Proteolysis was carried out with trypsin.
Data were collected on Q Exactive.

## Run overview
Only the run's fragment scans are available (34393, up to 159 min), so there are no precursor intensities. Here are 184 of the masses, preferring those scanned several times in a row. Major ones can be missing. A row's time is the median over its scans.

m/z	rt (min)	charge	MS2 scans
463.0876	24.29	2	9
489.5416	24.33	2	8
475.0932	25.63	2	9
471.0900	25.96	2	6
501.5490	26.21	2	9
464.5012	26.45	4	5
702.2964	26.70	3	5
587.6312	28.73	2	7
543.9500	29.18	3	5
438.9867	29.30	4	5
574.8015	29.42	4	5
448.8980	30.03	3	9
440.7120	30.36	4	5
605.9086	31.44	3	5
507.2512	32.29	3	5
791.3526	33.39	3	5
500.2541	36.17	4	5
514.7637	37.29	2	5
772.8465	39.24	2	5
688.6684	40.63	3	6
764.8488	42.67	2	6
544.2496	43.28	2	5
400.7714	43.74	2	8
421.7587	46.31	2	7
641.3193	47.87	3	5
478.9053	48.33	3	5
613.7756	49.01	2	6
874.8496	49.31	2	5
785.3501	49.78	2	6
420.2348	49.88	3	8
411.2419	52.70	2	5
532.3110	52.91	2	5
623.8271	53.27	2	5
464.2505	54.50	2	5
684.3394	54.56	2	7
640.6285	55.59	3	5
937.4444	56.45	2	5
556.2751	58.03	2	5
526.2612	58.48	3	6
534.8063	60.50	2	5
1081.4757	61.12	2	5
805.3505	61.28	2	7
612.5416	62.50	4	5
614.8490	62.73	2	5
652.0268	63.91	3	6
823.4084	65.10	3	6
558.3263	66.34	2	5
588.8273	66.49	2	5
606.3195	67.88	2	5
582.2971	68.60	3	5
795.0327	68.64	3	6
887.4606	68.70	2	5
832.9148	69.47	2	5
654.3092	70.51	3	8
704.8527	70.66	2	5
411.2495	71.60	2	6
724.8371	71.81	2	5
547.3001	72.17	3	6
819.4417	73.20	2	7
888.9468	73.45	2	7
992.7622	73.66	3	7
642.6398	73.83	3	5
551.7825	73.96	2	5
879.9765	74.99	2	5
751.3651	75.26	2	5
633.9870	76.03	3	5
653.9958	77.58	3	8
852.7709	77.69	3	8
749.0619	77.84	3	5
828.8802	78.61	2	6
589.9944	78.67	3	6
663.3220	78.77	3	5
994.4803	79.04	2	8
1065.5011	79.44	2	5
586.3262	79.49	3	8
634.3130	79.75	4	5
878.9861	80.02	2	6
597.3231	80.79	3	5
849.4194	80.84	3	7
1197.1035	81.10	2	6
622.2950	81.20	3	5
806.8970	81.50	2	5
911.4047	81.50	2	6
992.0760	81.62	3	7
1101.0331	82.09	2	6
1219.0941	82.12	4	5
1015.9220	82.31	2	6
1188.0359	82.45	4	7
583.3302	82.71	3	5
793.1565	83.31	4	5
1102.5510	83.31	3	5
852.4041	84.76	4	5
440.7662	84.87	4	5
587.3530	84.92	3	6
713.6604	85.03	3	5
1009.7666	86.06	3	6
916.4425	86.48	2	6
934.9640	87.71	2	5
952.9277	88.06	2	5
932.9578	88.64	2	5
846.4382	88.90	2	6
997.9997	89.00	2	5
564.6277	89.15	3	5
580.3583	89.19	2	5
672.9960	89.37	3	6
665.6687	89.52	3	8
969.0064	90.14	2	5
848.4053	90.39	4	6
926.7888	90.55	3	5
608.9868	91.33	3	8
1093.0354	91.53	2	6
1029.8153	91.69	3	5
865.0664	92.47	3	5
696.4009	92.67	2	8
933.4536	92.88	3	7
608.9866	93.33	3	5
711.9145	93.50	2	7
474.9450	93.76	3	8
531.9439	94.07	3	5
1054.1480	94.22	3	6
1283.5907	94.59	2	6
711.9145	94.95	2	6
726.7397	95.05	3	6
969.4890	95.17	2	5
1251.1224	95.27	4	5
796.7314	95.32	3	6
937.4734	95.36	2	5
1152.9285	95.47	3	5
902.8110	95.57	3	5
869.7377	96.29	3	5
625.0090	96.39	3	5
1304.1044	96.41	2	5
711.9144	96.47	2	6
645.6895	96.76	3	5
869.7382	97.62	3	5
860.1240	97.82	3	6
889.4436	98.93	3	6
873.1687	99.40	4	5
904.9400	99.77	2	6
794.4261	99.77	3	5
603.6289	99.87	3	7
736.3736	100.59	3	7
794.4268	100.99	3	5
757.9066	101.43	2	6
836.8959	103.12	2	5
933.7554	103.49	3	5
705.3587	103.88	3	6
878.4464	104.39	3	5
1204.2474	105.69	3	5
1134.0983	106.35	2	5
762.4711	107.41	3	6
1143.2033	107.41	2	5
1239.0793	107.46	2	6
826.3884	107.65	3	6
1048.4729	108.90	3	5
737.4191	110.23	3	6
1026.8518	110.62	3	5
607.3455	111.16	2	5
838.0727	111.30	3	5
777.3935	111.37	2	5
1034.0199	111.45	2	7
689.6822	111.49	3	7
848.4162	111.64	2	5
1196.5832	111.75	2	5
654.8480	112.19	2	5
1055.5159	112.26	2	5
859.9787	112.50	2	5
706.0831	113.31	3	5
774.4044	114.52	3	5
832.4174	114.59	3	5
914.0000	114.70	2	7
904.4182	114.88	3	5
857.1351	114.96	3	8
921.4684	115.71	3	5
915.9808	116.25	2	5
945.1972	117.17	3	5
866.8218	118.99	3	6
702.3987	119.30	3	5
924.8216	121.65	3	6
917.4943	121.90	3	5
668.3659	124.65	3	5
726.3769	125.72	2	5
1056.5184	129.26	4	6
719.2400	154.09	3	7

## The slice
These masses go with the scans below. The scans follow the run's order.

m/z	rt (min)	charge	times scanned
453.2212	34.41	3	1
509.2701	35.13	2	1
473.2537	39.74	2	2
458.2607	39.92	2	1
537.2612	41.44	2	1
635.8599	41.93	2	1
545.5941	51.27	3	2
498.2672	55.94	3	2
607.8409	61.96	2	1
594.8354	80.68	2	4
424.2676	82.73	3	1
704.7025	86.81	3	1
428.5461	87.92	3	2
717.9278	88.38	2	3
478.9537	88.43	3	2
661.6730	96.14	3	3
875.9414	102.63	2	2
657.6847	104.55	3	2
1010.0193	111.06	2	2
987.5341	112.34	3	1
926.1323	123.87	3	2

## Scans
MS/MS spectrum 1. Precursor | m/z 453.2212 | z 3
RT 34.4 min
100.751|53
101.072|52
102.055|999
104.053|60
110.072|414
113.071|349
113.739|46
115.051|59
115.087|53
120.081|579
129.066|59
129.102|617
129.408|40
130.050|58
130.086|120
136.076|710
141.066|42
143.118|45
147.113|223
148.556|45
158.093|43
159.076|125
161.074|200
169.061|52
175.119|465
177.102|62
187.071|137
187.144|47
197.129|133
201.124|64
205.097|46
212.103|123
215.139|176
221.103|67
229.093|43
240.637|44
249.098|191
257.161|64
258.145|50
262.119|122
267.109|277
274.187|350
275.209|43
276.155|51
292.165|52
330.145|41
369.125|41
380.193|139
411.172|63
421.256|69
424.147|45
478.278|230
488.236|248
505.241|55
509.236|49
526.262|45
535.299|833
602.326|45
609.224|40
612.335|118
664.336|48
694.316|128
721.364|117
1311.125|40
First choice: LEHEQGEGGFVR
Assignment confidence: 0.99
Explained peaks:
100.751|53 none
101.072|52 Imm-Q
102.055|999 Imm-E
104.053|60 none
110.072|414 Imm-H
113.071|349 none
113.739|46 none
115.051|59 none
115.087|53 none
120.081|579 Imm-F
129.066|59 none
129.102|617 none
129.408|40 none
130.050|58 none
130.086|120 none
136.076|710 none
141.066|42 none
143.118|45 none
147.113|223 none
148.556|45 none
158.093|43 y1-NH3+
159.076|125 none
161.074|200 none
169.061|52 none
175.119|465 y1+
177.102|62 none
187.071|137 none
187.144|47 none
197.129|133 none
201.124|64 none
205.097|46 none
212.103|123 none
215.139|176 a2+
221.103|67 none
229.093|43 none
240.637|44 none
249.098|191 none
257.161|64 y2-NH3+
258.145|50 none
262.119|122 int GGF
267.109|277 none
274.187|350 y2+
275.209|43 none
276.155|51 none
292.165|52 none
330.145|41 none
369.125|41 none
380.193|139 b3+
411.172|63 none
421.256|69 y3+
424.147|45 none
478.278|230 y4+
488.236|248 none
505.241|55 none
509.236|49 b4+
526.262|45 none
535.299|833 y5+
602.326|45 none
609.224|40 none
612.335|118 none
664.336|48 y6+
694.316|128 b6+
721.364|117 y7+
1311.125|40 none

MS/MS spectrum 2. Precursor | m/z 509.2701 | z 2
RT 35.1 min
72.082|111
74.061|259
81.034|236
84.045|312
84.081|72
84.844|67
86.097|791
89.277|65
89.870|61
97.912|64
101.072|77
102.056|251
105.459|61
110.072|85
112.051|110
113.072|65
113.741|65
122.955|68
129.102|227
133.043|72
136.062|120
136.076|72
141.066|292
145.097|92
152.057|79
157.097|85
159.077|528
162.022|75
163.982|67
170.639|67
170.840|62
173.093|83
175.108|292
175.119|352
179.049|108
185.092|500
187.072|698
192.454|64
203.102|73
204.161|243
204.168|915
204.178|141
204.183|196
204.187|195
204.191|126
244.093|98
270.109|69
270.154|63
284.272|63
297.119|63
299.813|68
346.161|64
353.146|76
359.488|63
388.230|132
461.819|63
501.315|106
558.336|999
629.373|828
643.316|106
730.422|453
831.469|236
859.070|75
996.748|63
First choice: GETTAGINVR
Assignment confidence: 0.99
Explained peaks:
72.082|111 Imm-V
74.061|259 Imm-T
81.034|236 none
84.045|312 Imm-E-H2O
84.081|72 none
84.844|67 none
86.097|791 Imm-L/I
89.277|65 none
89.870|61 none
97.912|64 none
101.072|77 none
102.056|251 Imm-E
105.459|61 none
110.072|85 none
112.051|110 none
113.072|65 none
113.741|65 none
122.955|68 none
129.102|227 none
133.043|72 none
136.062|120 none
136.076|72 none
141.066|292 none
145.097|92 int TA-CO
152.057|79 none
157.097|85 none
159.077|528 a2+
162.022|75 none
163.982|67 none
170.639|67 none
170.840|62 none
173.093|83 int TA
175.108|292 int TT-CO
175.119|352 y1+
179.049|108 none
185.092|500 int TT-H2O
187.072|698 b2+
192.454|64 none
203.102|73 int TT
204.161|243 none
204.168|915 none
204.178|141 none
204.183|196 none
204.187|195 none
204.191|126 none
244.093|98 none
270.109|69 b3-H2O+
270.154|63 none
284.272|63 none
297.119|63 none
299.813|68 none
346.161|64 none
353.146|76 none
359.488|63 none
388.230|132 y3+
461.819|63 none
501.315|106 y4+
558.336|999 y5+
629.373|828 y6+
643.316|106 none
730.422|453 y7+
831.469|236 y8+
859.070|75 none
996.748|63 none

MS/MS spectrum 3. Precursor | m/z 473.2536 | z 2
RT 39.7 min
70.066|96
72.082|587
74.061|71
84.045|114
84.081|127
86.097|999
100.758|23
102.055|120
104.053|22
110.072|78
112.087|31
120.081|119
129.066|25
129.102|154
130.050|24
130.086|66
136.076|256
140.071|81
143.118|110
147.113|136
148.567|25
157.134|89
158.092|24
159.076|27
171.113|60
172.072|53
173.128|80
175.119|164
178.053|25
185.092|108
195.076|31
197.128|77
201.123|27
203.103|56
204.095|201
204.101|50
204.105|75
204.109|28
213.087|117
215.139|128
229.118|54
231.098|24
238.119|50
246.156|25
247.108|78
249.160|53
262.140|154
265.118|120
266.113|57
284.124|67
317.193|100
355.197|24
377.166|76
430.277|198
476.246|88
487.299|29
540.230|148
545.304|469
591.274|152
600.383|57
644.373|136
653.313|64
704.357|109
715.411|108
First choice: ETAVDLAAR
Assignment confidence: 0.99
Explained peaks:
70.066|96 none
72.082|587 Imm-V
74.061|71 Imm-T
84.045|114 Imm-E-H2O
84.081|127 none
86.097|999 Imm-L/I
100.758|23 none
102.055|120 a1+
104.053|22 none
110.072|78 none
112.087|31 Imm-R-NH3
120.081|119 none
129.066|25 none
129.102|154 none
130.050|24 none
130.086|66 none
136.076|256 none
140.071|81 none
143.118|110 int AV-CO
147.113|136 none
148.567|25 none
157.134|89 none
158.092|24 y1-NH3+
159.076|27 none
171.113|60 int AV
172.072|53 none
173.128|80 none
175.119|164 y1+
178.053|25 none
185.092|108 none
195.076|31 none
197.128|77 none
201.123|27 int DL-CO
203.103|56 a2+
204.095|201 none
204.101|50 none
204.105|75 none
204.109|28 none
213.087|117 b2-H2O+
215.139|128 none
229.118|54 int DL
231.098|24 b2+
238.119|50 none
246.156|25 y2+
247.108|78 none
249.160|53 none
262.140|154 none
265.118|120 none
266.113|57 none
284.124|67 b3-H2O+
317.193|100 y3+
355.197|24 none
377.166|76 none
430.277|198 y4+
476.246|88 none
487.299|29 none
540.230|148 none
545.304|469 y5+
591.274|152 none
600.383|57 none
644.373|136 y6+
653.313|64 none
704.357|109 none
715.411|108 y7+

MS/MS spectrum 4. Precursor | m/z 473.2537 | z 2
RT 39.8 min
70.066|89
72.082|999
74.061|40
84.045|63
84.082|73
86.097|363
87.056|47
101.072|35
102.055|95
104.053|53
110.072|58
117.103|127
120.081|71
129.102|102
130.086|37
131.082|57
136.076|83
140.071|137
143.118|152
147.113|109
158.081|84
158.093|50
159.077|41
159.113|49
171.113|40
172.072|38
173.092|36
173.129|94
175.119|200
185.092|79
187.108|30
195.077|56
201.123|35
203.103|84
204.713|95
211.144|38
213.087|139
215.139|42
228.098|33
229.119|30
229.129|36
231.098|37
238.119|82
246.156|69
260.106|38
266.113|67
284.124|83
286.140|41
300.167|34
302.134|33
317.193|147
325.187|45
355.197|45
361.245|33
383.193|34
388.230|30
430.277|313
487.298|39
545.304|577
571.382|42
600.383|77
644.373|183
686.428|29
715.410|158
The same precursor as scan 3 and at about the same time. Shared peaks include that scan's b2+, y1+, y2+, y3+, y4+, y5+, y6+ and y7+.
First choice: ETAVDLAAR
Assignment confidence: 0.99
Explained peaks:
70.066|89 none
72.082|999 Imm-V
74.061|40 Imm-T
84.045|63 Imm-E-H2O
84.082|73 none
86.097|363 Imm-L/I
87.056|47 none
101.072|35 none
102.055|95 a1+
104.053|53 none
110.072|58 none
117.103|127 none
120.081|71 none
129.102|102 none
130.086|37 none
131.082|57 none
136.076|83 none
140.071|137 none
143.118|152 int AV-CO
147.113|109 none
158.081|84 none
158.093|50 y1-NH3+
159.077|41 none
159.113|49 none
171.113|40 int AV
172.072|38 none
173.092|36 int TA
173.129|94 none
175.119|200 y1+
185.092|79 none
187.108|30 none
195.077|56 none
201.123|35 int DL-CO
203.103|84 a2+
204.713|95 none
211.144|38 none
213.087|139 b2-H2O+
215.139|42 none
228.098|33 none
229.119|30 int DL
229.129|36 y2-NH3+
231.098|37 b2+
238.119|82 none
246.156|69 y2+
260.106|38 none
266.113|67 none
284.124|83 b3-H2O+
286.140|41 int AVD
300.167|34 y3-NH3+
302.134|33 b3+
317.193|147 y3+
325.187|45 none
355.197|45 none
361.245|33 none
383.193|34 b4-H2O+
388.230|30 none
430.277|313 y4+
487.298|39 none
545.304|577 y5+
571.382|42 none
600.383|77 none
644.373|183 y6+
686.428|29 none
715.410|158 y7+

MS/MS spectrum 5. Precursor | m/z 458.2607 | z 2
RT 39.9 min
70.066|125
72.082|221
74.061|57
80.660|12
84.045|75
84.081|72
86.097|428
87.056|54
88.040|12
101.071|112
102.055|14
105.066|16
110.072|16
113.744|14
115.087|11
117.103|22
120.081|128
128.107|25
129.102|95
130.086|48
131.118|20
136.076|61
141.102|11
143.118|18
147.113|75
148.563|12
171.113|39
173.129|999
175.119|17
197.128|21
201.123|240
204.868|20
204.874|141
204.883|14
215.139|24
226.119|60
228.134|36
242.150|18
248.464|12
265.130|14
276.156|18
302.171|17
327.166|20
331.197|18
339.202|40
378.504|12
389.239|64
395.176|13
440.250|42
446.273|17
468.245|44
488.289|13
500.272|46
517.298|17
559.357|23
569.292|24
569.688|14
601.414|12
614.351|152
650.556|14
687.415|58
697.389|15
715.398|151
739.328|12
First choice: SITPQLEK
Assignment confidence: 0.99
Explained peaks:
70.066|125 Imm-P
72.082|221 none
74.061|57 Imm-T
80.660|12 none
84.045|75 Imm-E-H2O
84.081|72 Imm-K-NH3
86.097|428 Imm-L/I
87.056|54 none
88.040|12 none
101.071|112 Imm-Q
102.055|14 Imm-E
105.066|16 none
110.072|16 none
113.744|14 none
115.087|11 none
117.103|22 none
120.081|128 none
128.107|25 none
129.102|95 y1-H2O+
130.086|48 y1-NH3+
131.118|20 none
136.076|61 none
141.102|11 none
143.118|18 none
147.113|75 y1+
148.563|12 none
171.113|39 none
173.129|999 a2+
175.119|17 none
197.128|21 int IT-H2O
201.123|240 b2+
204.868|20 none
204.874|141 none
204.883|14 none
215.139|24 int IT
226.119|60 int PQ
228.134|36 none
242.150|18 int QL
248.464|12 none
265.130|14 none
276.156|18 y2+
302.171|17 b3+
327.166|20 int TPQ
331.197|18 none
339.202|40 int PQL
378.504|12 none
389.239|64 y3+
395.176|13 none
440.250|42 int ITPQ
446.273|17 none
468.245|44 int PQLE
488.289|13 none
500.272|46 y4-NH3+
517.298|17 y4+
559.357|23 none
569.292|24 none
569.688|14 none
601.414|12 none
614.351|152 y5+
650.556|14 none
687.415|58 none
697.389|15 y6-H2O+
715.398|151 y6+
739.328|12 none

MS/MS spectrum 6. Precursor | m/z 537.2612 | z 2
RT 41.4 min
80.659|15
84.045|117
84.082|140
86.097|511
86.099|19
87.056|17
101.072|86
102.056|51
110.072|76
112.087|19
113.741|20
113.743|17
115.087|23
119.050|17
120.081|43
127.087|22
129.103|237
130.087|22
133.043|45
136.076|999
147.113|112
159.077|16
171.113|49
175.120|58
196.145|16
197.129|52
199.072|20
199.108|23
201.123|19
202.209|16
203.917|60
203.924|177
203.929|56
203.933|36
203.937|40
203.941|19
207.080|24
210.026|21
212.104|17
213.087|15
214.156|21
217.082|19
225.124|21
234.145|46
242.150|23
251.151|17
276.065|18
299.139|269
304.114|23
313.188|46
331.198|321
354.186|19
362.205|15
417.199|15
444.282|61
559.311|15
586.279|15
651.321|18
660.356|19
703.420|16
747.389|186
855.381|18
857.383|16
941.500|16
First choice: YYSTDLPSK
Assignment confidence: 0.99
Explained peaks:
80.659|15 none
84.045|117 none
84.082|140 Imm-K-NH3
86.097|511 Imm-L/I
86.099|19 none
87.056|17 none
101.072|86 none
102.056|51 none
110.072|76 none
112.087|19 none
113.741|20 none
113.743|17 none
115.087|23 none
119.050|17 none
120.081|43 none
127.087|22 none
129.103|237 y1-H2O+
130.087|22 y1-NH3+
133.043|45 none
136.076|999 Imm-Y
147.113|112 y1+
159.077|16 none
171.113|49 none
175.120|58 none
196.145|16 none
197.129|52 none
199.072|20 int TD-H2O
199.108|23 none
201.123|19 none
202.209|16 none
203.917|60 none
203.924|177 none
203.929|56 none
203.933|36 none
203.937|40 none
203.941|19 none
207.080|24 none
210.026|21 none
212.104|17 none
213.087|15 none
214.156|21 none
217.082|19 int TD
225.124|21 none
234.145|46 y2+
242.150|23 none
251.151|17 none
276.065|18 none
299.139|269 a2+
304.114|23 int STD
313.188|46 y3-H2O+
331.198|321 y3+
354.186|19 none
362.205|15 none
417.199|15 int STDL
444.282|61 y4+
559.311|15 y5+
586.279|15 none
651.321|18 none
660.356|19 y6+
703.420|16 none
747.389|186 y7+
855.381|18 none
857.383|16 none
941.500|16 none

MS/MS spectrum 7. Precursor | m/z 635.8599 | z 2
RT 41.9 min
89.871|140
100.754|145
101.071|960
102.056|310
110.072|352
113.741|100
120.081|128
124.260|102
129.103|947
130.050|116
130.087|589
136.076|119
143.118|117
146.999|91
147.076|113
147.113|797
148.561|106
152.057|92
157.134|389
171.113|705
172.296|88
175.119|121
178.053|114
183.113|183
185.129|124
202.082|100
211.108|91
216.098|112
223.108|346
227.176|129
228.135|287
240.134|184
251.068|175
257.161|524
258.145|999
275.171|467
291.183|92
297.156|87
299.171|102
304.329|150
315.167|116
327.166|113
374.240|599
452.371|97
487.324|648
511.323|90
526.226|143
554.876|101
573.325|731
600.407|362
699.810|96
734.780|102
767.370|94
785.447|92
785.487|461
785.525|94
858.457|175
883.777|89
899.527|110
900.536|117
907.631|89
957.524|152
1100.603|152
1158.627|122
First choice: IGSNNGQILVQK
Assignment confidence: 0.99
Explained peaks:
89.871|140 none
100.754|145 none
101.071|960 Imm-Q
102.056|310 none
110.072|352 none
113.741|100 none
120.081|128 none
124.260|102 none
129.103|947 y1-H2O+
130.050|116 none
130.087|589 y1-NH3+
136.076|119 none
143.118|117 a2+
146.999|91 none
147.076|113 none
147.113|797 y1+
148.561|106 none
152.057|92 none
157.134|389 none
171.113|705 b2+
172.296|88 none
175.119|121 none
178.053|114 none
183.113|183 none
185.129|124 none
202.082|100 int SN
211.108|91 none
216.098|112 none
223.108|346 none
227.176|129 int IL
228.135|287 int VQ
240.134|184 b3-H2O+
251.068|175 none
257.161|524 y2-H2O+
258.145|999 b3+
275.171|467 y2+
291.183|92 none
297.156|87 none
299.171|102 int GQI
304.329|150 none
315.167|116 none
327.166|113 none
374.240|599 y3+
452.371|97 none
487.324|648 y4+
511.323|90 none
526.226|143 b6-NH3+
554.876|101 none
573.325|731 none
600.407|362 y5+
699.810|96 none
734.780|102 none
767.370|94 b8-NH3+
785.447|92 none
785.487|461 y7+
785.525|94 none
858.457|175 none
883.777|89 none
899.527|110 y8+
900.536|117 y8+ iso1
907.631|89 none
957.524|152 none
1100.603|152 y10+
1158.627|122 none

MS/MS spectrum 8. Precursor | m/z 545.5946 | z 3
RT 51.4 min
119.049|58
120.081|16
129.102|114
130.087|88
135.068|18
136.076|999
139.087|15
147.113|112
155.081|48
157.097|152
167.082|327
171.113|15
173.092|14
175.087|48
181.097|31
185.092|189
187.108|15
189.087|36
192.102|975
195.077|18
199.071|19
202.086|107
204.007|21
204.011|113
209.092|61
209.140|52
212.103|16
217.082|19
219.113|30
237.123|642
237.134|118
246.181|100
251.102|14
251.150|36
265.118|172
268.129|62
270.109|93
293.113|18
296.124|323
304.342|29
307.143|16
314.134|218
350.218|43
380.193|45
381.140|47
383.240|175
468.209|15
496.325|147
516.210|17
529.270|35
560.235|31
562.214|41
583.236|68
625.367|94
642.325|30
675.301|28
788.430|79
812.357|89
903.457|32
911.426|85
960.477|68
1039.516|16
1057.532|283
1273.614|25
First choice: YTPSEPGDYEIHVK
Assignment confidence: 0.99
Explained peaks:
119.049|58 none
120.081|16 none
129.102|114 y1-H2O+
130.087|88 y1-NH3+
135.068|18 none
136.076|999 Imm-Y
139.087|15 none
147.113|112 y1+
155.081|48 int PG
157.097|152 int PS-CO
167.082|327 int PS-H2O
171.113|15 none
173.092|14 none
175.087|48 none
181.097|31 none
185.092|189 int PS
187.108|15 none
189.087|36 int SE-CO
192.102|975 none
195.077|18 none
199.071|19 int SE-H2O
202.086|107 none
204.007|21 none
204.011|113 none
209.092|61 none
209.140|52 int HV-CO
212.103|16 none
217.082|19 int SE
219.113|30 none
237.123|642 a2+
237.134|118 int HV
246.181|100 y2+
251.102|14 none
251.150|36 int IH
265.118|172 b2+
268.129|62 none
270.109|93 int PGD
293.113|18 int YE
296.124|323 int PSE-H2O
304.342|29 none
307.143|16 none
314.134|218 int PSE
350.218|43 int IHV
380.193|45 int EIH
381.140|47 none
383.240|175 y3+
468.209|15 int PSEPG
496.325|147 y4+
516.210|17 none
529.270|35 y9++
560.235|31 b5-H2O+
562.214|41 int PGDYE
583.236|68 int PSEPGD
625.367|94 y5+
642.325|30 none
675.301|28 b6+
788.430|79 y6+
812.357|89 none
903.457|32 y7+
911.426|85 none
960.477|68 y8+
1039.516|16 y9-H2O+
1057.532|283 y9+
1273.614|25 y11+

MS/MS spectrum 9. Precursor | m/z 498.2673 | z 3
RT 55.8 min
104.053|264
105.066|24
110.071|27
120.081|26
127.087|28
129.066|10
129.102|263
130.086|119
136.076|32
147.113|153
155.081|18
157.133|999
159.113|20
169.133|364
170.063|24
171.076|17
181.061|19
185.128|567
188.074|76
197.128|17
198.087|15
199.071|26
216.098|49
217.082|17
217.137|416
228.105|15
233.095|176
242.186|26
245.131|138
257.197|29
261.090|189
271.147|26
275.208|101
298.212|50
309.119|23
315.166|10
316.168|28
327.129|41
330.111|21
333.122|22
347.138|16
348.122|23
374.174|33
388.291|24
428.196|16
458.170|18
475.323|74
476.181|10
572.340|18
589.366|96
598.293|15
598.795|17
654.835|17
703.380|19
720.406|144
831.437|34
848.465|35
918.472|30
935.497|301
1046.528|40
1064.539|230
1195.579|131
First choice: LAIMESQMNSLKK
Assignment confidence: 0.99
Explained peaks:
104.053|264 Imm-M
105.066|24 none
110.071|27 none
120.081|26 none
127.087|28 none
129.066|10 none
129.102|263 y1-H2O+
130.086|119 y1-NH3+
136.076|32 none
147.113|153 y1+
155.081|18 none
157.133|999 a2+
159.113|20 none
169.133|364 none
170.063|24 none
171.076|17 none
181.061|19 none
185.128|567 b2+
188.074|76 none
197.128|17 none
198.087|15 int SQ-H2O
199.071|26 int ES-H2O
216.098|49 int SQ
217.082|17 int ES
217.137|416 int IM-CO
228.105|15 none
233.095|176 int ME-CO
242.186|26 int LK
245.131|138 int IM
257.197|29 y2-H2O+
261.090|189 int ME
271.147|26 none
275.208|101 y2+
298.212|50 b3+
309.119|23 none
315.166|10 int NSL
316.168|28 int AIM
327.129|41 none
330.111|21 int MES-H2O
333.122|22 int MNS
347.138|16 int SQM
348.122|23 int MES
374.174|33 int IME
388.291|24 y3+
428.196|16 none
458.170|18 none
475.323|74 y4+
476.181|10 int MESQ
572.340|18 y5-NH3+
589.366|96 y5+
598.293|15 y10++
598.795|17 y10++ iso1
654.835|17 y11++
703.380|19 y6-NH3+
720.406|144 y6+
831.437|34 y7-NH3+
848.465|35 y7+
918.472|30 y8-NH3+
935.497|301 y8+
1046.528|40 y9-H2O+
1064.539|230 y9+
1195.579|131 y10+

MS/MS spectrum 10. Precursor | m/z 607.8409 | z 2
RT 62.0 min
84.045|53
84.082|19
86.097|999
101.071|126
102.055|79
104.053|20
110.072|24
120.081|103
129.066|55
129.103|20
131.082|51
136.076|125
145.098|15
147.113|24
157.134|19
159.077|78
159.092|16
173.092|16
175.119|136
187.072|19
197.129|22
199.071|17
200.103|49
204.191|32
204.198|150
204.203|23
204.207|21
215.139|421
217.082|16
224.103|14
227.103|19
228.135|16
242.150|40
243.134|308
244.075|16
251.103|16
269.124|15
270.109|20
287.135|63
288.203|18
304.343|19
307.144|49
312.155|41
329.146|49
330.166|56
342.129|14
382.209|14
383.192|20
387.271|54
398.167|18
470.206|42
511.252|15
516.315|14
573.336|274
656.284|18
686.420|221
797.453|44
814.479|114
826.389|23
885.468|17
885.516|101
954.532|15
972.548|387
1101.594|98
First choice: IESAQLGEVLR
Assignment confidence: 0.99
Explained peaks:
84.045|53 Imm-E-H2O
84.082|19 none
86.097|999 Imm-L/I
101.071|126 Imm-Q
102.055|79 Imm-E
104.053|20 none
110.072|24 none
120.081|103 none
129.066|55 none
129.103|20 none
131.082|51 int SA-CO
136.076|125 none
145.098|15 none
147.113|24 none
157.134|19 none
159.077|78 int SA
159.092|16 none
173.092|16 none
175.119|136 y1+
187.072|19 int GE
197.129|22 none
199.071|17 int ES-H2O
200.103|49 int AQ
204.191|32 none
204.198|150 none
204.203|23 none
204.207|21 none
215.139|421 a2+
217.082|16 int ES
224.103|14 none
227.103|19 none
228.135|16 none
242.150|40 int QL
243.134|308 b2+
244.075|16 none
251.103|16 none
269.124|15 int SAQ-H2O
270.109|20 none
287.135|63 int SAQ
288.203|18 y2+
304.343|19 none
307.144|49 none
312.155|41 b3-H2O+
329.146|49 none
330.166|56 b3+
342.129|14 none
382.209|14 none
383.192|20 b4-H2O+
387.271|54 y3+
398.167|18 none
470.206|42 none
511.252|15 b5-H2O+
516.315|14 y4+
573.336|274 y5+
656.284|18 none
686.420|221 y6+
797.453|44 y7-NH3+
814.479|114 y7+
826.389|23 none
885.468|17 none
885.516|101 y8+
954.532|15 y9-H2O+
972.548|387 y9+
1101.594|98 y10+

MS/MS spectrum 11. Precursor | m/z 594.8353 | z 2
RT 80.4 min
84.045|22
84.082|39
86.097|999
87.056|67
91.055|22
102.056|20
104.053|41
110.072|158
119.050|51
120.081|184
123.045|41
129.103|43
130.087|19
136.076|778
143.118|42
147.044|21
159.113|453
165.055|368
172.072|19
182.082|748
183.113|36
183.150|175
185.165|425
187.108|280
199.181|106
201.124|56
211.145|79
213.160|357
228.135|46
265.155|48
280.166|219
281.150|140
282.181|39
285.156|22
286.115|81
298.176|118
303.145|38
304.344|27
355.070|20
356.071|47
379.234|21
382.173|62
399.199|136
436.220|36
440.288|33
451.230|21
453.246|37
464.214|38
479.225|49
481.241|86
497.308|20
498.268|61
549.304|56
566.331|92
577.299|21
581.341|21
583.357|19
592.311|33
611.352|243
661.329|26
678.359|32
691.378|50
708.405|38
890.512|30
First choice: LVINGNPISVY
Assignment confidence: 0.99
Explained peaks:
84.045|22 none
84.082|39 none
86.097|999 Imm-L/I
87.056|67 Imm-N
91.055|22 none
102.056|20 none
104.053|41 none
110.072|158 none
119.050|51 none
120.081|184 none
123.045|41 none
129.103|43 none
130.087|19 none
136.076|778 Imm-Y
143.118|42 none
147.044|21 none
159.113|453 int SV-CO
165.055|368 none
172.072|19 int NG
182.082|748 y1+
183.113|36 int IS-H2O
183.150|175 int PI-CO
185.165|425 a2+
187.108|280 int SV
199.181|106 none
201.124|56 int IS
211.145|79 int PI
213.160|357 b2+
228.135|46 int IN
265.155|48 none
280.166|219 int PIS-H2O
281.150|140 y2+
282.181|39 none
285.156|22 int ING
286.115|81 int NGN
298.176|118 int PIS
303.145|38 none
304.344|27 none
355.070|20 none
356.071|47 none
379.234|21 none
382.173|62 none
399.199|136 int INGN
436.220|36 none
440.288|33 b4+
451.230|21 none
453.246|37 none
464.214|38 none
479.225|49 none
481.241|86 none
497.308|20 b5+
498.268|61 none
549.304|56 none
566.331|92 none
577.299|21 none
581.341|21 none
583.357|19 a6+
592.311|33 none
611.352|243 b6+
661.329|26 none
678.359|32 none
691.378|50 b7-NH3+
708.405|38 b7+
890.512|30 b9-H2O+

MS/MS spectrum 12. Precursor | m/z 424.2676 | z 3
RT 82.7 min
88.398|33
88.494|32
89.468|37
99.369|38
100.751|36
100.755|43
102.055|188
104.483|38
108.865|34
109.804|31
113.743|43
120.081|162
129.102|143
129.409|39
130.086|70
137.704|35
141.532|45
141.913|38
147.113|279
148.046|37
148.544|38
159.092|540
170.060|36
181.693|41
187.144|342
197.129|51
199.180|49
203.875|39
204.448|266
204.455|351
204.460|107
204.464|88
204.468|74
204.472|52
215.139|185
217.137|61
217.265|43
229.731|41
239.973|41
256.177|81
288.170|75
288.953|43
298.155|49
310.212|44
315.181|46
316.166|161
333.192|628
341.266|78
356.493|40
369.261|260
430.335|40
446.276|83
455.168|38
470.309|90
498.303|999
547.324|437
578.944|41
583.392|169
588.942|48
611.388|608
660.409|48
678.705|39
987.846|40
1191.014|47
First choice: RVLELITIWK
Assignment confidence: 0.99
Explained peaks:
88.398|33 none
88.494|32 none
89.468|37 none
99.369|38 none
100.751|36 none
100.755|43 none
102.055|188 Imm-E
104.483|38 none
108.865|34 none
109.804|31 none
113.743|43 none
120.081|162 b2-NH3++
129.102|143 y1-H2O+
129.409|39 none
130.086|70 y1-NH3+
137.704|35 none
141.532|45 none
141.913|38 none
147.113|279 y1+
148.046|37 none
148.544|38 none
159.092|540 Imm-W
170.060|36 none
181.693|41 none
187.144|342 int IT-CO
197.129|51 int IT-H2O
199.180|49 none
203.875|39 none
204.448|266 none
204.455|351 none
204.460|107 none
204.464|88 none
204.468|74 none
204.472|52 none
215.139|185 int IT
217.137|61 none
217.265|43 none
229.731|41 none
239.973|41 none
256.177|81 b2+
288.170|75 none
288.953|43 none
298.155|49 none
310.212|44 none
315.181|46 y2-H2O+
316.166|161 y2-NH3+
333.192|628 y2+
341.266|78 a3+
356.493|40 none
369.261|260 b3+
430.335|40 none
446.276|83 y3+
455.168|38 none
470.309|90 a4+
498.303|999 b4+
547.324|437 y4+
578.944|41 none
583.392|169 a5+
588.942|48 none
611.388|608 b5+
660.409|48 y5+
678.705|39 none
987.846|40 none
1191.014|47 none

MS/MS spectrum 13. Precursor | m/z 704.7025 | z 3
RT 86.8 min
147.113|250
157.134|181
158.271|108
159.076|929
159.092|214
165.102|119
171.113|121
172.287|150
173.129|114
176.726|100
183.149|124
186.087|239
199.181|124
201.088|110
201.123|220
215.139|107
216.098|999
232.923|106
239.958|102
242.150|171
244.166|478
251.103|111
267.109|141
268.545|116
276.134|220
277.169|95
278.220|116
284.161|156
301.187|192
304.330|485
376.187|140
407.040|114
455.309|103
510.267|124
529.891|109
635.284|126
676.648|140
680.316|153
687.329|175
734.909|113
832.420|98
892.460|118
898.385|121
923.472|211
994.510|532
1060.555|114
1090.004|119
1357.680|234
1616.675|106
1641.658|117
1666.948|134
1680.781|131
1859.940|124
First choice: SAGLNALQTYVAWNLHEPK
Assignment confidence: 0.99
Explained peaks:
147.113|250 y1+
157.134|181 none
158.271|108 none
159.076|929 b2+
159.092|214 Imm-W
165.102|119 none
171.113|121 int GL
172.287|150 none
173.129|114 none
176.726|100 none
183.149|124 none
186.087|239 int NA
199.181|124 none
201.088|110 none
201.123|220 none
215.139|107 none
216.098|999 b3+
232.923|106 none
239.958|102 none
242.150|171 int LQ
244.166|478 y2+
251.103|111 none
267.109|141 int HE
268.545|116 none
276.134|220 none
277.169|95 none
278.220|116 none
284.161|156 none
301.187|192 none
304.330|485 none
376.187|140 none
407.040|114 none
455.309|103 none
510.267|124 y4+
529.891|109 none
635.284|126 none
676.648|140 none
680.316|153 none
687.329|175 none
734.909|113 none
832.420|98 none
892.460|118 y15++
898.385|121 none
923.472|211 y7+
994.510|532 y8+
1060.555|114 none
1090.004|119 none
1357.680|234 y11+
1616.675|106 none
1641.658|117 none
1666.948|134 none
1680.781|131 none
1859.940|124 none

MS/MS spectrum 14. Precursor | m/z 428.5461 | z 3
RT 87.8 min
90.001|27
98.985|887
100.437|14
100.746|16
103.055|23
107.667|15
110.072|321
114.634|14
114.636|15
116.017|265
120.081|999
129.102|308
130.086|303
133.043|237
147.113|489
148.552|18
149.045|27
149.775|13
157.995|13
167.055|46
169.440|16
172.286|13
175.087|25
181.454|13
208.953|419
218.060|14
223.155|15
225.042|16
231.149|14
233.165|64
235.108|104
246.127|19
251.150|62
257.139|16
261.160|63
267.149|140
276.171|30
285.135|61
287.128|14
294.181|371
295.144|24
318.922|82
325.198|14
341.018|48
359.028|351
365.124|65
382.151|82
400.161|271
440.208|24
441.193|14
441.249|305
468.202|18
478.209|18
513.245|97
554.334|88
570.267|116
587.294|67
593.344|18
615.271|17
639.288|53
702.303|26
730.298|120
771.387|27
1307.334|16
First choice: DFHLGC(+57.02)IFFK
Assignment confidence: 0.99
Explained peaks:
90.001|27 none
98.985|887 none
100.437|14 none
100.746|16 none
103.055|23 none
107.667|15 none
110.072|321 Imm-H
114.634|14 none
114.636|15 none
116.017|265 none
120.081|999 Imm-F
129.102|308 y1-H2O+
130.086|303 y1-NH3+
133.043|237 Imm-C(cam)
147.113|489 y1+
148.552|18 none
149.045|27 none
149.775|13 none
157.995|13 none
167.055|46 none
169.440|16 none
172.286|13 none
175.087|25 none
181.454|13 none
208.953|419 none
218.060|14 int GC(+57.02)
223.155|15 int HL-CO
225.042|16 none
231.149|14 none
233.165|64 int IF-CO
235.108|104 a2+
246.127|19 none
251.150|62 int HL
257.139|16 int FH-CO
261.160|63 int IF
267.149|140 int FF-CO
276.171|30 y2-H2O+
285.135|61 int FH
287.128|14 none
294.181|371 y2+
295.144|24 int FF
318.922|82 none
325.198|14 none
341.018|48 none
359.028|351 none
365.124|65 none
382.151|82 b3-H2O+
400.161|271 b3+
440.208|24 none
441.193|14 none
441.249|305 y3+
468.202|18 int HLGC(+57.02)
478.209|18 int GC(+57.02)IF
513.245|97 b4+
554.334|88 y4+
570.267|116 b5+
587.294|67 none
593.344|18 none
615.271|17 none
639.288|53 none
702.303|26 a6+
730.298|120 b6+
771.387|27 y6+
1307.334|16 none

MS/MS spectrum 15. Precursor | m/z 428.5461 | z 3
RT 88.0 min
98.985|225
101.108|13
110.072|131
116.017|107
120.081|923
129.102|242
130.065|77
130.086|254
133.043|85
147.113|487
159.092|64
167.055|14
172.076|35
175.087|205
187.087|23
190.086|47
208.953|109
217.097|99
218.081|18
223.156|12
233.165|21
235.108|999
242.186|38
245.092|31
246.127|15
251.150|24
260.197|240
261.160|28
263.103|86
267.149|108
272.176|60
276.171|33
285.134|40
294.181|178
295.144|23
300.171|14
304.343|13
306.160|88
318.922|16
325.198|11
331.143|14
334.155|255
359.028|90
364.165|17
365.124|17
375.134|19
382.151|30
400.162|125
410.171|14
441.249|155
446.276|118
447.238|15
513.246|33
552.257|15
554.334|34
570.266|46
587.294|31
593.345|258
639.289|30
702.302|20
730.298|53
Same precursor as scan 14 and at about the same time. Recurring here: scan 14's b3+, b4+, b5+, b6+, y1+, y2+, y3+ and y4+.
First choice: DFHLGC(+57.02)IFFK
Assignment confidence: 0.99
Explained peaks:
98.985|225 none
101.108|13 Imm-K
110.072|131 Imm-H
116.017|107 none
120.081|923 Imm-F
129.102|242 y1-H2O+
130.065|77 none
130.086|254 y1-NH3+
133.043|85 Imm-C(cam)
147.113|487 y1+
159.092|64 none
167.055|14 none
172.076|35 none
175.087|205 none
187.087|23 none
190.086|47 none
208.953|109 none
217.097|99 none
218.081|18 none
223.156|12 int HL-CO
233.165|21 int IF-CO
235.108|999 a2+
242.186|38 none
245.092|31 b2-H2O+
246.127|15 none
251.150|24 int HL
260.197|240 none
261.160|28 int IF
263.103|86 b2+
267.149|108 int FF-CO
272.176|60 none
276.171|33 y2-H2O+
285.134|40 int FH
294.181|178 y2+
295.144|23 int FF
300.171|14 none
304.343|13 none
306.160|88 none
318.922|16 none
325.198|11 none
331.143|14 int LGC(+57.02)
334.155|255 none
359.028|90 none
364.165|17 none
365.124|17 none
375.134|19 none
382.151|30 b3-H2O+
400.162|125 b3+
410.171|14 none
441.249|155 y3+
446.276|118 none
447.238|15 none
513.246|33 b4+
552.257|15 b5-H2O+
554.334|34 y4+
570.266|46 b5+
587.294|31 none
593.345|258 none
639.289|30 none
702.302|20 a6+
730.298|53 b6+

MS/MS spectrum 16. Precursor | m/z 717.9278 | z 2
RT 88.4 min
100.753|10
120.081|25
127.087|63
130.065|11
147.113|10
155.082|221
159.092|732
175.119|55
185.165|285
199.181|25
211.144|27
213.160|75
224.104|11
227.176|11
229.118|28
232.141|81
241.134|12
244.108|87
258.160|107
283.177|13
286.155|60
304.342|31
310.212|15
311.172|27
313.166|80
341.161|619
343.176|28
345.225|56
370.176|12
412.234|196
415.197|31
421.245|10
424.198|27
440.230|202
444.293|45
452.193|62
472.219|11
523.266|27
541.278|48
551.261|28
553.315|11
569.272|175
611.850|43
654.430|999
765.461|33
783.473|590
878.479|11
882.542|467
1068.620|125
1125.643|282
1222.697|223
First choice: LVPGWVEPIVIGR
Assignment confidence: 0.99
Explained peaks:
100.753|10 none
120.081|25 none
127.087|63 int PG-CO
130.065|11 none
147.113|10 none
155.082|221 int PG
159.092|732 Imm-W
175.119|55 y1+
185.165|285 a2+
199.181|25 none
211.144|27 int PI
213.160|75 b2+
224.104|11 none
227.176|11 none
229.118|28 int VE
232.141|81 y2+
241.134|12 none
244.108|87 int GW
258.160|107 int WV-CO
283.177|13 none
286.155|60 int WV
304.342|31 none
310.212|15 b3+
311.172|27 none
313.166|80 none
341.161|619 int PGW
343.176|28 int GWV
345.225|56 y3+
370.176|12 none
412.234|196 none
415.197|31 int WVE
421.245|10 none
424.198|27 none
440.230|202 int VPGW
444.293|45 y4+
452.193|62 none
472.219|11 int GWVE
523.266|27 none
541.278|48 none
551.261|28 none
553.315|11 b5+
569.272|175 int PGWVE
611.850|43 y11++
654.430|999 y6+
765.461|33 y7-H2O+
783.473|590 y7+
878.479|11 b8+
882.542|467 y8+
1068.620|125 y9+
1125.643|282 y10+
1222.697|223 y11+

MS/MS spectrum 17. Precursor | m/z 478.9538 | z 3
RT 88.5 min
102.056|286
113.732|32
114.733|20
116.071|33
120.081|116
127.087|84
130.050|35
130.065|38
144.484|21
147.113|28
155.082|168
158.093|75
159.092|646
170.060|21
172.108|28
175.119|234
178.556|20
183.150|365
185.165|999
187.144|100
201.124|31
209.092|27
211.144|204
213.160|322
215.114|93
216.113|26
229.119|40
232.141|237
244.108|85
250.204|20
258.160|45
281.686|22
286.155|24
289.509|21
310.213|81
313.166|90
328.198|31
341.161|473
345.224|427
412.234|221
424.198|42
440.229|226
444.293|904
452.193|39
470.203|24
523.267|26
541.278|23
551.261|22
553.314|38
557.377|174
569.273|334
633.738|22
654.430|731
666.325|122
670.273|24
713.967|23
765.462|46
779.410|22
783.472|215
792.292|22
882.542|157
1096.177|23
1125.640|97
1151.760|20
Same neutral mass as scan 16, at another charge and at about the same time. The peaks in common include that scan's y1+, y2+, y3+, y4+, y6+, y7+, y8+ and y10+.
First choice: LVPGWVEPIVIGR
Assignment confidence: 0.99
Explained peaks:
102.056|286 Imm-E
113.732|32 none
114.733|20 none
116.071|33 none
120.081|116 none
127.087|84 int PG-CO
130.050|35 none
130.065|38 none
144.484|21 none
147.113|28 none
155.082|168 int PG
158.093|75 y1-NH3+
159.092|646 Imm-W
170.060|21 none
172.108|28 none
175.119|234 y1+
178.556|20 none
183.150|365 int PI-CO
185.165|999 a2+
187.144|100 none
201.124|31 int VE-CO
209.092|27 none
211.144|204 int PI
213.160|322 b2+
215.114|93 y2-NH3+
216.113|26 int GW-CO
229.119|40 int VE
232.141|237 y2+
244.108|85 int GW
250.204|20 none
258.160|45 int WV-CO
281.686|22 none
286.155|24 int WV
289.509|21 none
310.213|81 b3+
313.166|90 none
328.198|31 y3-NH3+
341.161|473 int PGW
345.224|427 y3+
412.234|221 none
424.198|42 none
440.229|226 int VPGW
444.293|904 y4+
452.193|39 none
470.203|24 none
523.267|26 none
541.278|23 none
551.261|22 none
553.314|38 b5+
557.377|174 y5+
569.273|334 int PGWVE
633.738|22 none
654.430|731 y6+
666.325|122 int PGWVEP
670.273|24 none
713.967|23 none
765.462|46 y7-H2O+
779.410|22 none
783.472|215 y7+
792.292|22 none
882.542|157 y8+
1096.177|23 none
1125.640|97 y10+
1151.760|20 none

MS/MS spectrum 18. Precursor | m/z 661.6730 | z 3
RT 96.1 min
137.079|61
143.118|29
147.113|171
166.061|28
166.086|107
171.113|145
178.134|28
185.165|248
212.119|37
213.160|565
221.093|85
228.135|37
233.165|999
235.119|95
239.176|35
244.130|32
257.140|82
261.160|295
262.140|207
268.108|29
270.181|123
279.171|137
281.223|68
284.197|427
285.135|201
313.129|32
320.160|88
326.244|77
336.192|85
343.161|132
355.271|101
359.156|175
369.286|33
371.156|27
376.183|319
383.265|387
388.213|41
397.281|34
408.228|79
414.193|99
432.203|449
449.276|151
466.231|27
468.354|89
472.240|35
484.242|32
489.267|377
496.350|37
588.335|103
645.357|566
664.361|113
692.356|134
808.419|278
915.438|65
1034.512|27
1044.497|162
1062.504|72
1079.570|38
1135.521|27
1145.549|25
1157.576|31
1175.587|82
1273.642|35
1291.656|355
First choice: FLFFHPDGTLYGVLNDK
Assignment confidence: 0.99
Explained peaks:
137.079|61 none
143.118|29 none
147.113|171 y1+
166.061|28 none
166.086|107 none
171.113|145 none
178.134|28 none
185.165|248 int VL-CO
212.119|37 none
213.160|565 int VL
221.093|85 int YG
228.135|37 int LN
233.165|999 a2+
235.119|95 int HP
239.176|35 none
244.130|32 y2-H2O+
257.140|82 int FH-CO
261.160|295 b2+
262.140|207 y2+
268.108|29 none
270.181|123 int GVL
279.171|137 none
281.223|68 none
284.197|427 none
285.135|201 int FH
313.129|32 none
320.160|88 int YGV
326.244|77 none
336.192|85 none
343.161|132 int LND
355.271|101 none
359.156|175 y3-NH3+
369.286|33 none
371.156|27 int PDGT
376.183|319 y3+
383.265|387 none
388.213|41 none
397.281|34 none
408.228|79 b3+
414.193|99 none
432.203|449 int FFH
449.276|151 none
466.231|27 none
468.354|89 none
472.240|35 y4-NH3+
484.242|32 int PDGTL
489.267|377 y4+
496.350|37 none
588.335|103 y5+
645.357|566 y6+
664.361|113 a5+
692.356|134 b5+
808.419|278 y7+
915.438|65 none
1034.512|27 a9+
1044.497|162 b9-H2O+
1062.504|72 b9+
1079.570|38 y10+
1135.521|27 none
1145.549|25 none
1157.576|31 b10-H2O+
1175.587|82 b10+
1273.642|35 y12-H2O+
1291.656|355 y12+

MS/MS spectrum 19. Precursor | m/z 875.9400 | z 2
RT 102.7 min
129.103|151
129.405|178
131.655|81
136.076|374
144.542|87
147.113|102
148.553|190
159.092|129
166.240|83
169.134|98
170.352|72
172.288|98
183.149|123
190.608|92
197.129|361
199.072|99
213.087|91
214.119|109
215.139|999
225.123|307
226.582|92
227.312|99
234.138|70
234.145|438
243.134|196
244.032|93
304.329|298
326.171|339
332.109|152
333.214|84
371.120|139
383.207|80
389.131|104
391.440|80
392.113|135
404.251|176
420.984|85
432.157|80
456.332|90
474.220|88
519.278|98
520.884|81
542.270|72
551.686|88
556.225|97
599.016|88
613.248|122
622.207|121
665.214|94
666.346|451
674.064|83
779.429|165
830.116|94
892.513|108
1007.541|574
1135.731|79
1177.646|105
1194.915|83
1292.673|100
First choice: ELTDDGIDIIFDAVSK
Assignment confidence: 0.99
Explained peaks:
129.103|151 y1-H2O+
129.405|178 none
131.655|81 none
136.076|374 none
144.542|87 none
147.113|102 y1+
148.553|190 none
159.092|129 none
166.240|83 none
169.134|98 none
170.352|72 none
172.288|98 none
183.149|123 none
190.608|92 none
197.129|361 none
199.072|99 none
213.087|91 none
214.119|109 none
215.139|999 a2+
225.123|307 b2-H2O+
226.582|92 none
227.312|99 none
234.138|70 none
234.145|438 y2+
243.134|196 b2+
244.032|93 none
304.329|298 none
326.171|339 b3-H2O+
332.109|152 int TDD
333.214|84 y3+
371.120|139 none
383.207|80 none
389.131|104 int TDDG
391.440|80 none
392.113|135 none
404.251|176 y4+
420.984|85 none
432.157|80 none
456.332|90 none
474.220|88 none
519.278|98 y5+
520.884|81 none
542.270|72 none
551.686|88 none
556.225|97 b5-H2O+
599.016|88 none
613.248|122 b6-H2O+
622.207|121 none
665.214|94 none
666.346|451 y6+
674.064|83 none
779.429|165 y7+
830.116|94 none
892.513|108 y8+
1007.541|574 y9+
1135.731|79 none
1177.646|105 y11+
1194.915|83 none
1292.673|100 y12+

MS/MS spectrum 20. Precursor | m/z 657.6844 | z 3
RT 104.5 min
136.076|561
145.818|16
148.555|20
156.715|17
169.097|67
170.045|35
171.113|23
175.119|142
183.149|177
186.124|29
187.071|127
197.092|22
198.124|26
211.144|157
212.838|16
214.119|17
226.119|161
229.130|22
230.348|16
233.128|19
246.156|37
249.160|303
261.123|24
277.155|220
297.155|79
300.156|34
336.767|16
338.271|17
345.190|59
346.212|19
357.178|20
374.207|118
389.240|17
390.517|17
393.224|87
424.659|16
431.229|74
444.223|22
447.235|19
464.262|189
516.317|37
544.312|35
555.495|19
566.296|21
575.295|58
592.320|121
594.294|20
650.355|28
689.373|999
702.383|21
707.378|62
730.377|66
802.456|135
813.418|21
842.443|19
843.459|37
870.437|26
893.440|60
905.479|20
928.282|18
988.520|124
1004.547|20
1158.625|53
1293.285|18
First choice: YLYPLYGLGELPQAFAR
Assignment confidence: 0.99
Explained peaks:
136.076|561 Imm-Y
145.818|16 none
148.555|20 none
156.715|17 none
169.097|67 none
170.045|35 none
171.113|23 int GL
175.119|142 y1+
183.149|177 int PL-CO
186.124|29 none
187.071|127 int GE
197.092|22 none
198.124|26 int PQ-CO
211.144|157 int PL
212.838|16 none
214.119|17 none
226.119|161 int PQ
229.130|22 y2-NH3+
230.348|16 none
233.128|19 int YP-CO
246.156|37 y2+
249.160|303 a2+
261.123|24 int YP
277.155|220 b2+
297.155|79 int PQA
300.156|34 int LGE
336.767|16 none
338.271|17 none
345.190|59 y6++
346.212|19 none
357.178|20 int GLGE
374.207|118 int LYP
389.240|17 none
390.517|17 none
393.224|87 y3+
424.659|16 none
431.229|74 int PLYG
444.223|22 int PQAF
447.235|19 y4-NH3+
464.262|189 y4+
516.317|37 none
544.312|35 int PLYGL
555.495|19 none
566.296|21 none
575.295|58 y5-NH3+
592.320|121 y5+
594.294|20 none
650.355|28 b5+
689.373|999 y6+
702.383|21 none
707.378|62 none
730.377|66 none
802.456|135 y7+
813.418|21 b6+
842.443|19 a7+
843.459|37 none
870.437|26 b7+
893.440|60 none
905.479|20 none
928.282|18 none
988.520|124 y9+
1004.547|20 none
1158.625|53 y11+
1293.285|18 none

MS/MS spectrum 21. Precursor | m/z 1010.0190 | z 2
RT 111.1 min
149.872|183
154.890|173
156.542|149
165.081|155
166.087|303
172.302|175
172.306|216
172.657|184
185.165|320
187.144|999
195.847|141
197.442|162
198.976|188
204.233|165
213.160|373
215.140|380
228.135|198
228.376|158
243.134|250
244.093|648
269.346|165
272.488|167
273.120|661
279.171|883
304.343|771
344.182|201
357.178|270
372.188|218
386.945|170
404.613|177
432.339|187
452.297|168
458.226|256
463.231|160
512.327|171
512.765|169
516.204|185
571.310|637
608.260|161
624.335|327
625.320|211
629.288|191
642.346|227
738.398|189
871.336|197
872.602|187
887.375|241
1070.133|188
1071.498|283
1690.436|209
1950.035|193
First choice: TLENLALEEIDQSNAVLF
Assignment confidence: 0.90
Explained peaks:
149.872|183 none
154.890|173 none
156.542|149 none
165.081|155 none
166.087|303 y1+
172.302|175 none
172.306|216 none
172.657|184 none
185.165|320 none
187.144|999 a2+
195.847|141 none
197.442|162 none
198.976|188 none
204.233|165 none
213.160|373 none
215.140|380 b2+
228.135|198 none
228.376|158 none
243.134|250 none
244.093|648 none
269.346|165 none
272.488|167 none
273.120|661 int SNA
279.171|883 y2+
304.343|771 none
344.182|201 b3+
357.178|270 int LEN
372.188|218 int SNAV
386.945|170 none
404.613|177 none
432.339|187 none
452.297|168 none
458.226|256 b4+
463.231|160 none
512.327|171 none
512.765|169 none
516.204|185 none
571.310|637 b5+
608.260|161 none
624.335|327 b6-H2O+
625.320|211 b6-NH3+
629.288|191 none
642.346|227 b6+
738.398|189 b7-NH3+
871.336|197 none
872.602|187 none
887.375|241 none
1070.133|188 none
1071.498|283 none
1690.436|209 none
1950.035|193 none

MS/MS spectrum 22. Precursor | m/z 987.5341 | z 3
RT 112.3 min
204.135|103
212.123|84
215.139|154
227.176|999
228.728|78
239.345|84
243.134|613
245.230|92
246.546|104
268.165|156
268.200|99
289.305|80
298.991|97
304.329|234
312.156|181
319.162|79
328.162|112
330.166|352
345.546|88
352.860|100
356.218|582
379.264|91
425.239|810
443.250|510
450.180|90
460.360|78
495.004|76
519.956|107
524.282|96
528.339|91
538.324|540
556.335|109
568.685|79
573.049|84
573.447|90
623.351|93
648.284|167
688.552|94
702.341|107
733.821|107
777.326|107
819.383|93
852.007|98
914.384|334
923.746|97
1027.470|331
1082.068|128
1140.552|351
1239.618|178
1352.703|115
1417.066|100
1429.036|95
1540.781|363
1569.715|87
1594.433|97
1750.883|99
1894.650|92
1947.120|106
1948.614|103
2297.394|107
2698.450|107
First choice: IIESILEPVAQQVSTLVILHEEAEDGK
Assignment confidence: 0.99
Explained peaks:
204.135|103 y2+
212.123|84 none
215.139|154 int TL
227.176|999 b2+
228.728|78 none
239.345|84 none
243.134|613 int IE
245.230|92 none
246.546|104 none
268.165|156 int PVA
268.200|99 none
289.305|80 none
298.991|97 none
304.329|234 none
312.156|181 int IES-H2O
319.162|79 y3+
328.162|112 int AQQ
330.166|352 int IES
345.546|88 none
352.860|100 none
356.218|582 b3+
379.264|91 none
425.239|810 b4-H2O+
443.250|510 b4+
450.180|90 none
460.360|78 none
495.004|76 none
519.956|107 none
524.282|96 int PVAQQ
528.339|91 a5+
538.324|540 b5-H2O+
556.335|109 b5+
568.685|79 none
573.049|84 none
573.447|90 none
623.351|93 int PVAQQV
648.284|167 y6+
688.552|94 none
702.341|107 none
733.821|107 none
777.326|107 y7+
819.383|93 none
852.007|98 none
914.384|334 y8+
923.746|97 none
1027.470|331 y9+
1082.068|128 y20++
1140.552|351 y10+
1239.618|178 y11+
1352.703|115 y12+
1417.066|100 none
1429.036|95 none
1540.781|363 y14+
1569.715|87 none
1594.433|97 none
1750.883|99 y16-NH3+
1894.650|92 none
1947.120|106 none
1948.614|103 none
2297.394|107 none
2698.450|107 none

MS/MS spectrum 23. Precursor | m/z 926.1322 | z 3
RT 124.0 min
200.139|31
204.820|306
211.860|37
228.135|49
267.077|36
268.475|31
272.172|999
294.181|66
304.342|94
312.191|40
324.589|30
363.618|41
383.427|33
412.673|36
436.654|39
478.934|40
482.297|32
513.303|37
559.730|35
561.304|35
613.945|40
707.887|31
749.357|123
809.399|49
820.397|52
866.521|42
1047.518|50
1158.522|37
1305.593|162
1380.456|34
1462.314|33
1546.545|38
First choice: C(+57.02)DGLLHISDFFPTLINLAGGTFDPR
Assignment confidence: 0.90
Explained peaks:
200.139|31 int IN-CO
204.820|306 none
211.860|37 none
228.135|49 int IN
267.077|36 none
268.475|31 none
272.172|999 y2+
294.181|66 int PTL-H2O
304.342|94 none
312.191|40 int PTL
324.589|30 none
363.618|41 none
383.427|33 none
412.673|36 none
436.654|39 none
478.934|40 none
482.297|32 none
513.303|37 none
559.730|35 none
561.304|35 none
613.945|40 none
707.887|31 none
749.357|123 y7+
809.399|49 b7+
820.397|52 y8+
866.521|42 none
1047.518|50 y10+
1158.522|37 b10+
1305.593|162 b11+
1380.456|34 none
1462.314|33 none
1546.545|38 none

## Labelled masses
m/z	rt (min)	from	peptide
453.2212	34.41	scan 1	LEHEQGEGGFVR
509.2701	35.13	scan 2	GETTAGINVR
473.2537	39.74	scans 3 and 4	ETAVDLAAR
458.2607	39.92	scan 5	SITPQLEK
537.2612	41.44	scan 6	YYSTDLPSK
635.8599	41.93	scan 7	IGSNNGQILVQK
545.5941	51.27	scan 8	YTPSEPGDYEIHVK
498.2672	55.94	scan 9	LAIMESQMNSLKK
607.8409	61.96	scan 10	IESAQLGEVLR
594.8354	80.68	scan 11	LVINGNPISVY
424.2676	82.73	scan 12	RVLELITIWK
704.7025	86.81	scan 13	SAGLNALQTYVAWNLHEPK
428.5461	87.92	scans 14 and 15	DFHLGC(+57.02)IFFK
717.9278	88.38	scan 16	LVPGWVEPIVIGR
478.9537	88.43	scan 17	LVPGWVEPIVIGR
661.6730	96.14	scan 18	FLFFHPDGTLYGVLNDK
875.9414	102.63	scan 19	ELTDDGIDIIFDAVSK
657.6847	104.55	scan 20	YLYPLYGLGELPQAFAR
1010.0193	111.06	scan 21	TLENLALEEIDQSNAVLF
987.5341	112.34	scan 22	IIESILEPVAQQVSTLVILHEEAEDGK
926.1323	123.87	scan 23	C(+57.02)DGLLHISDFFPTLINLAGGTFDPR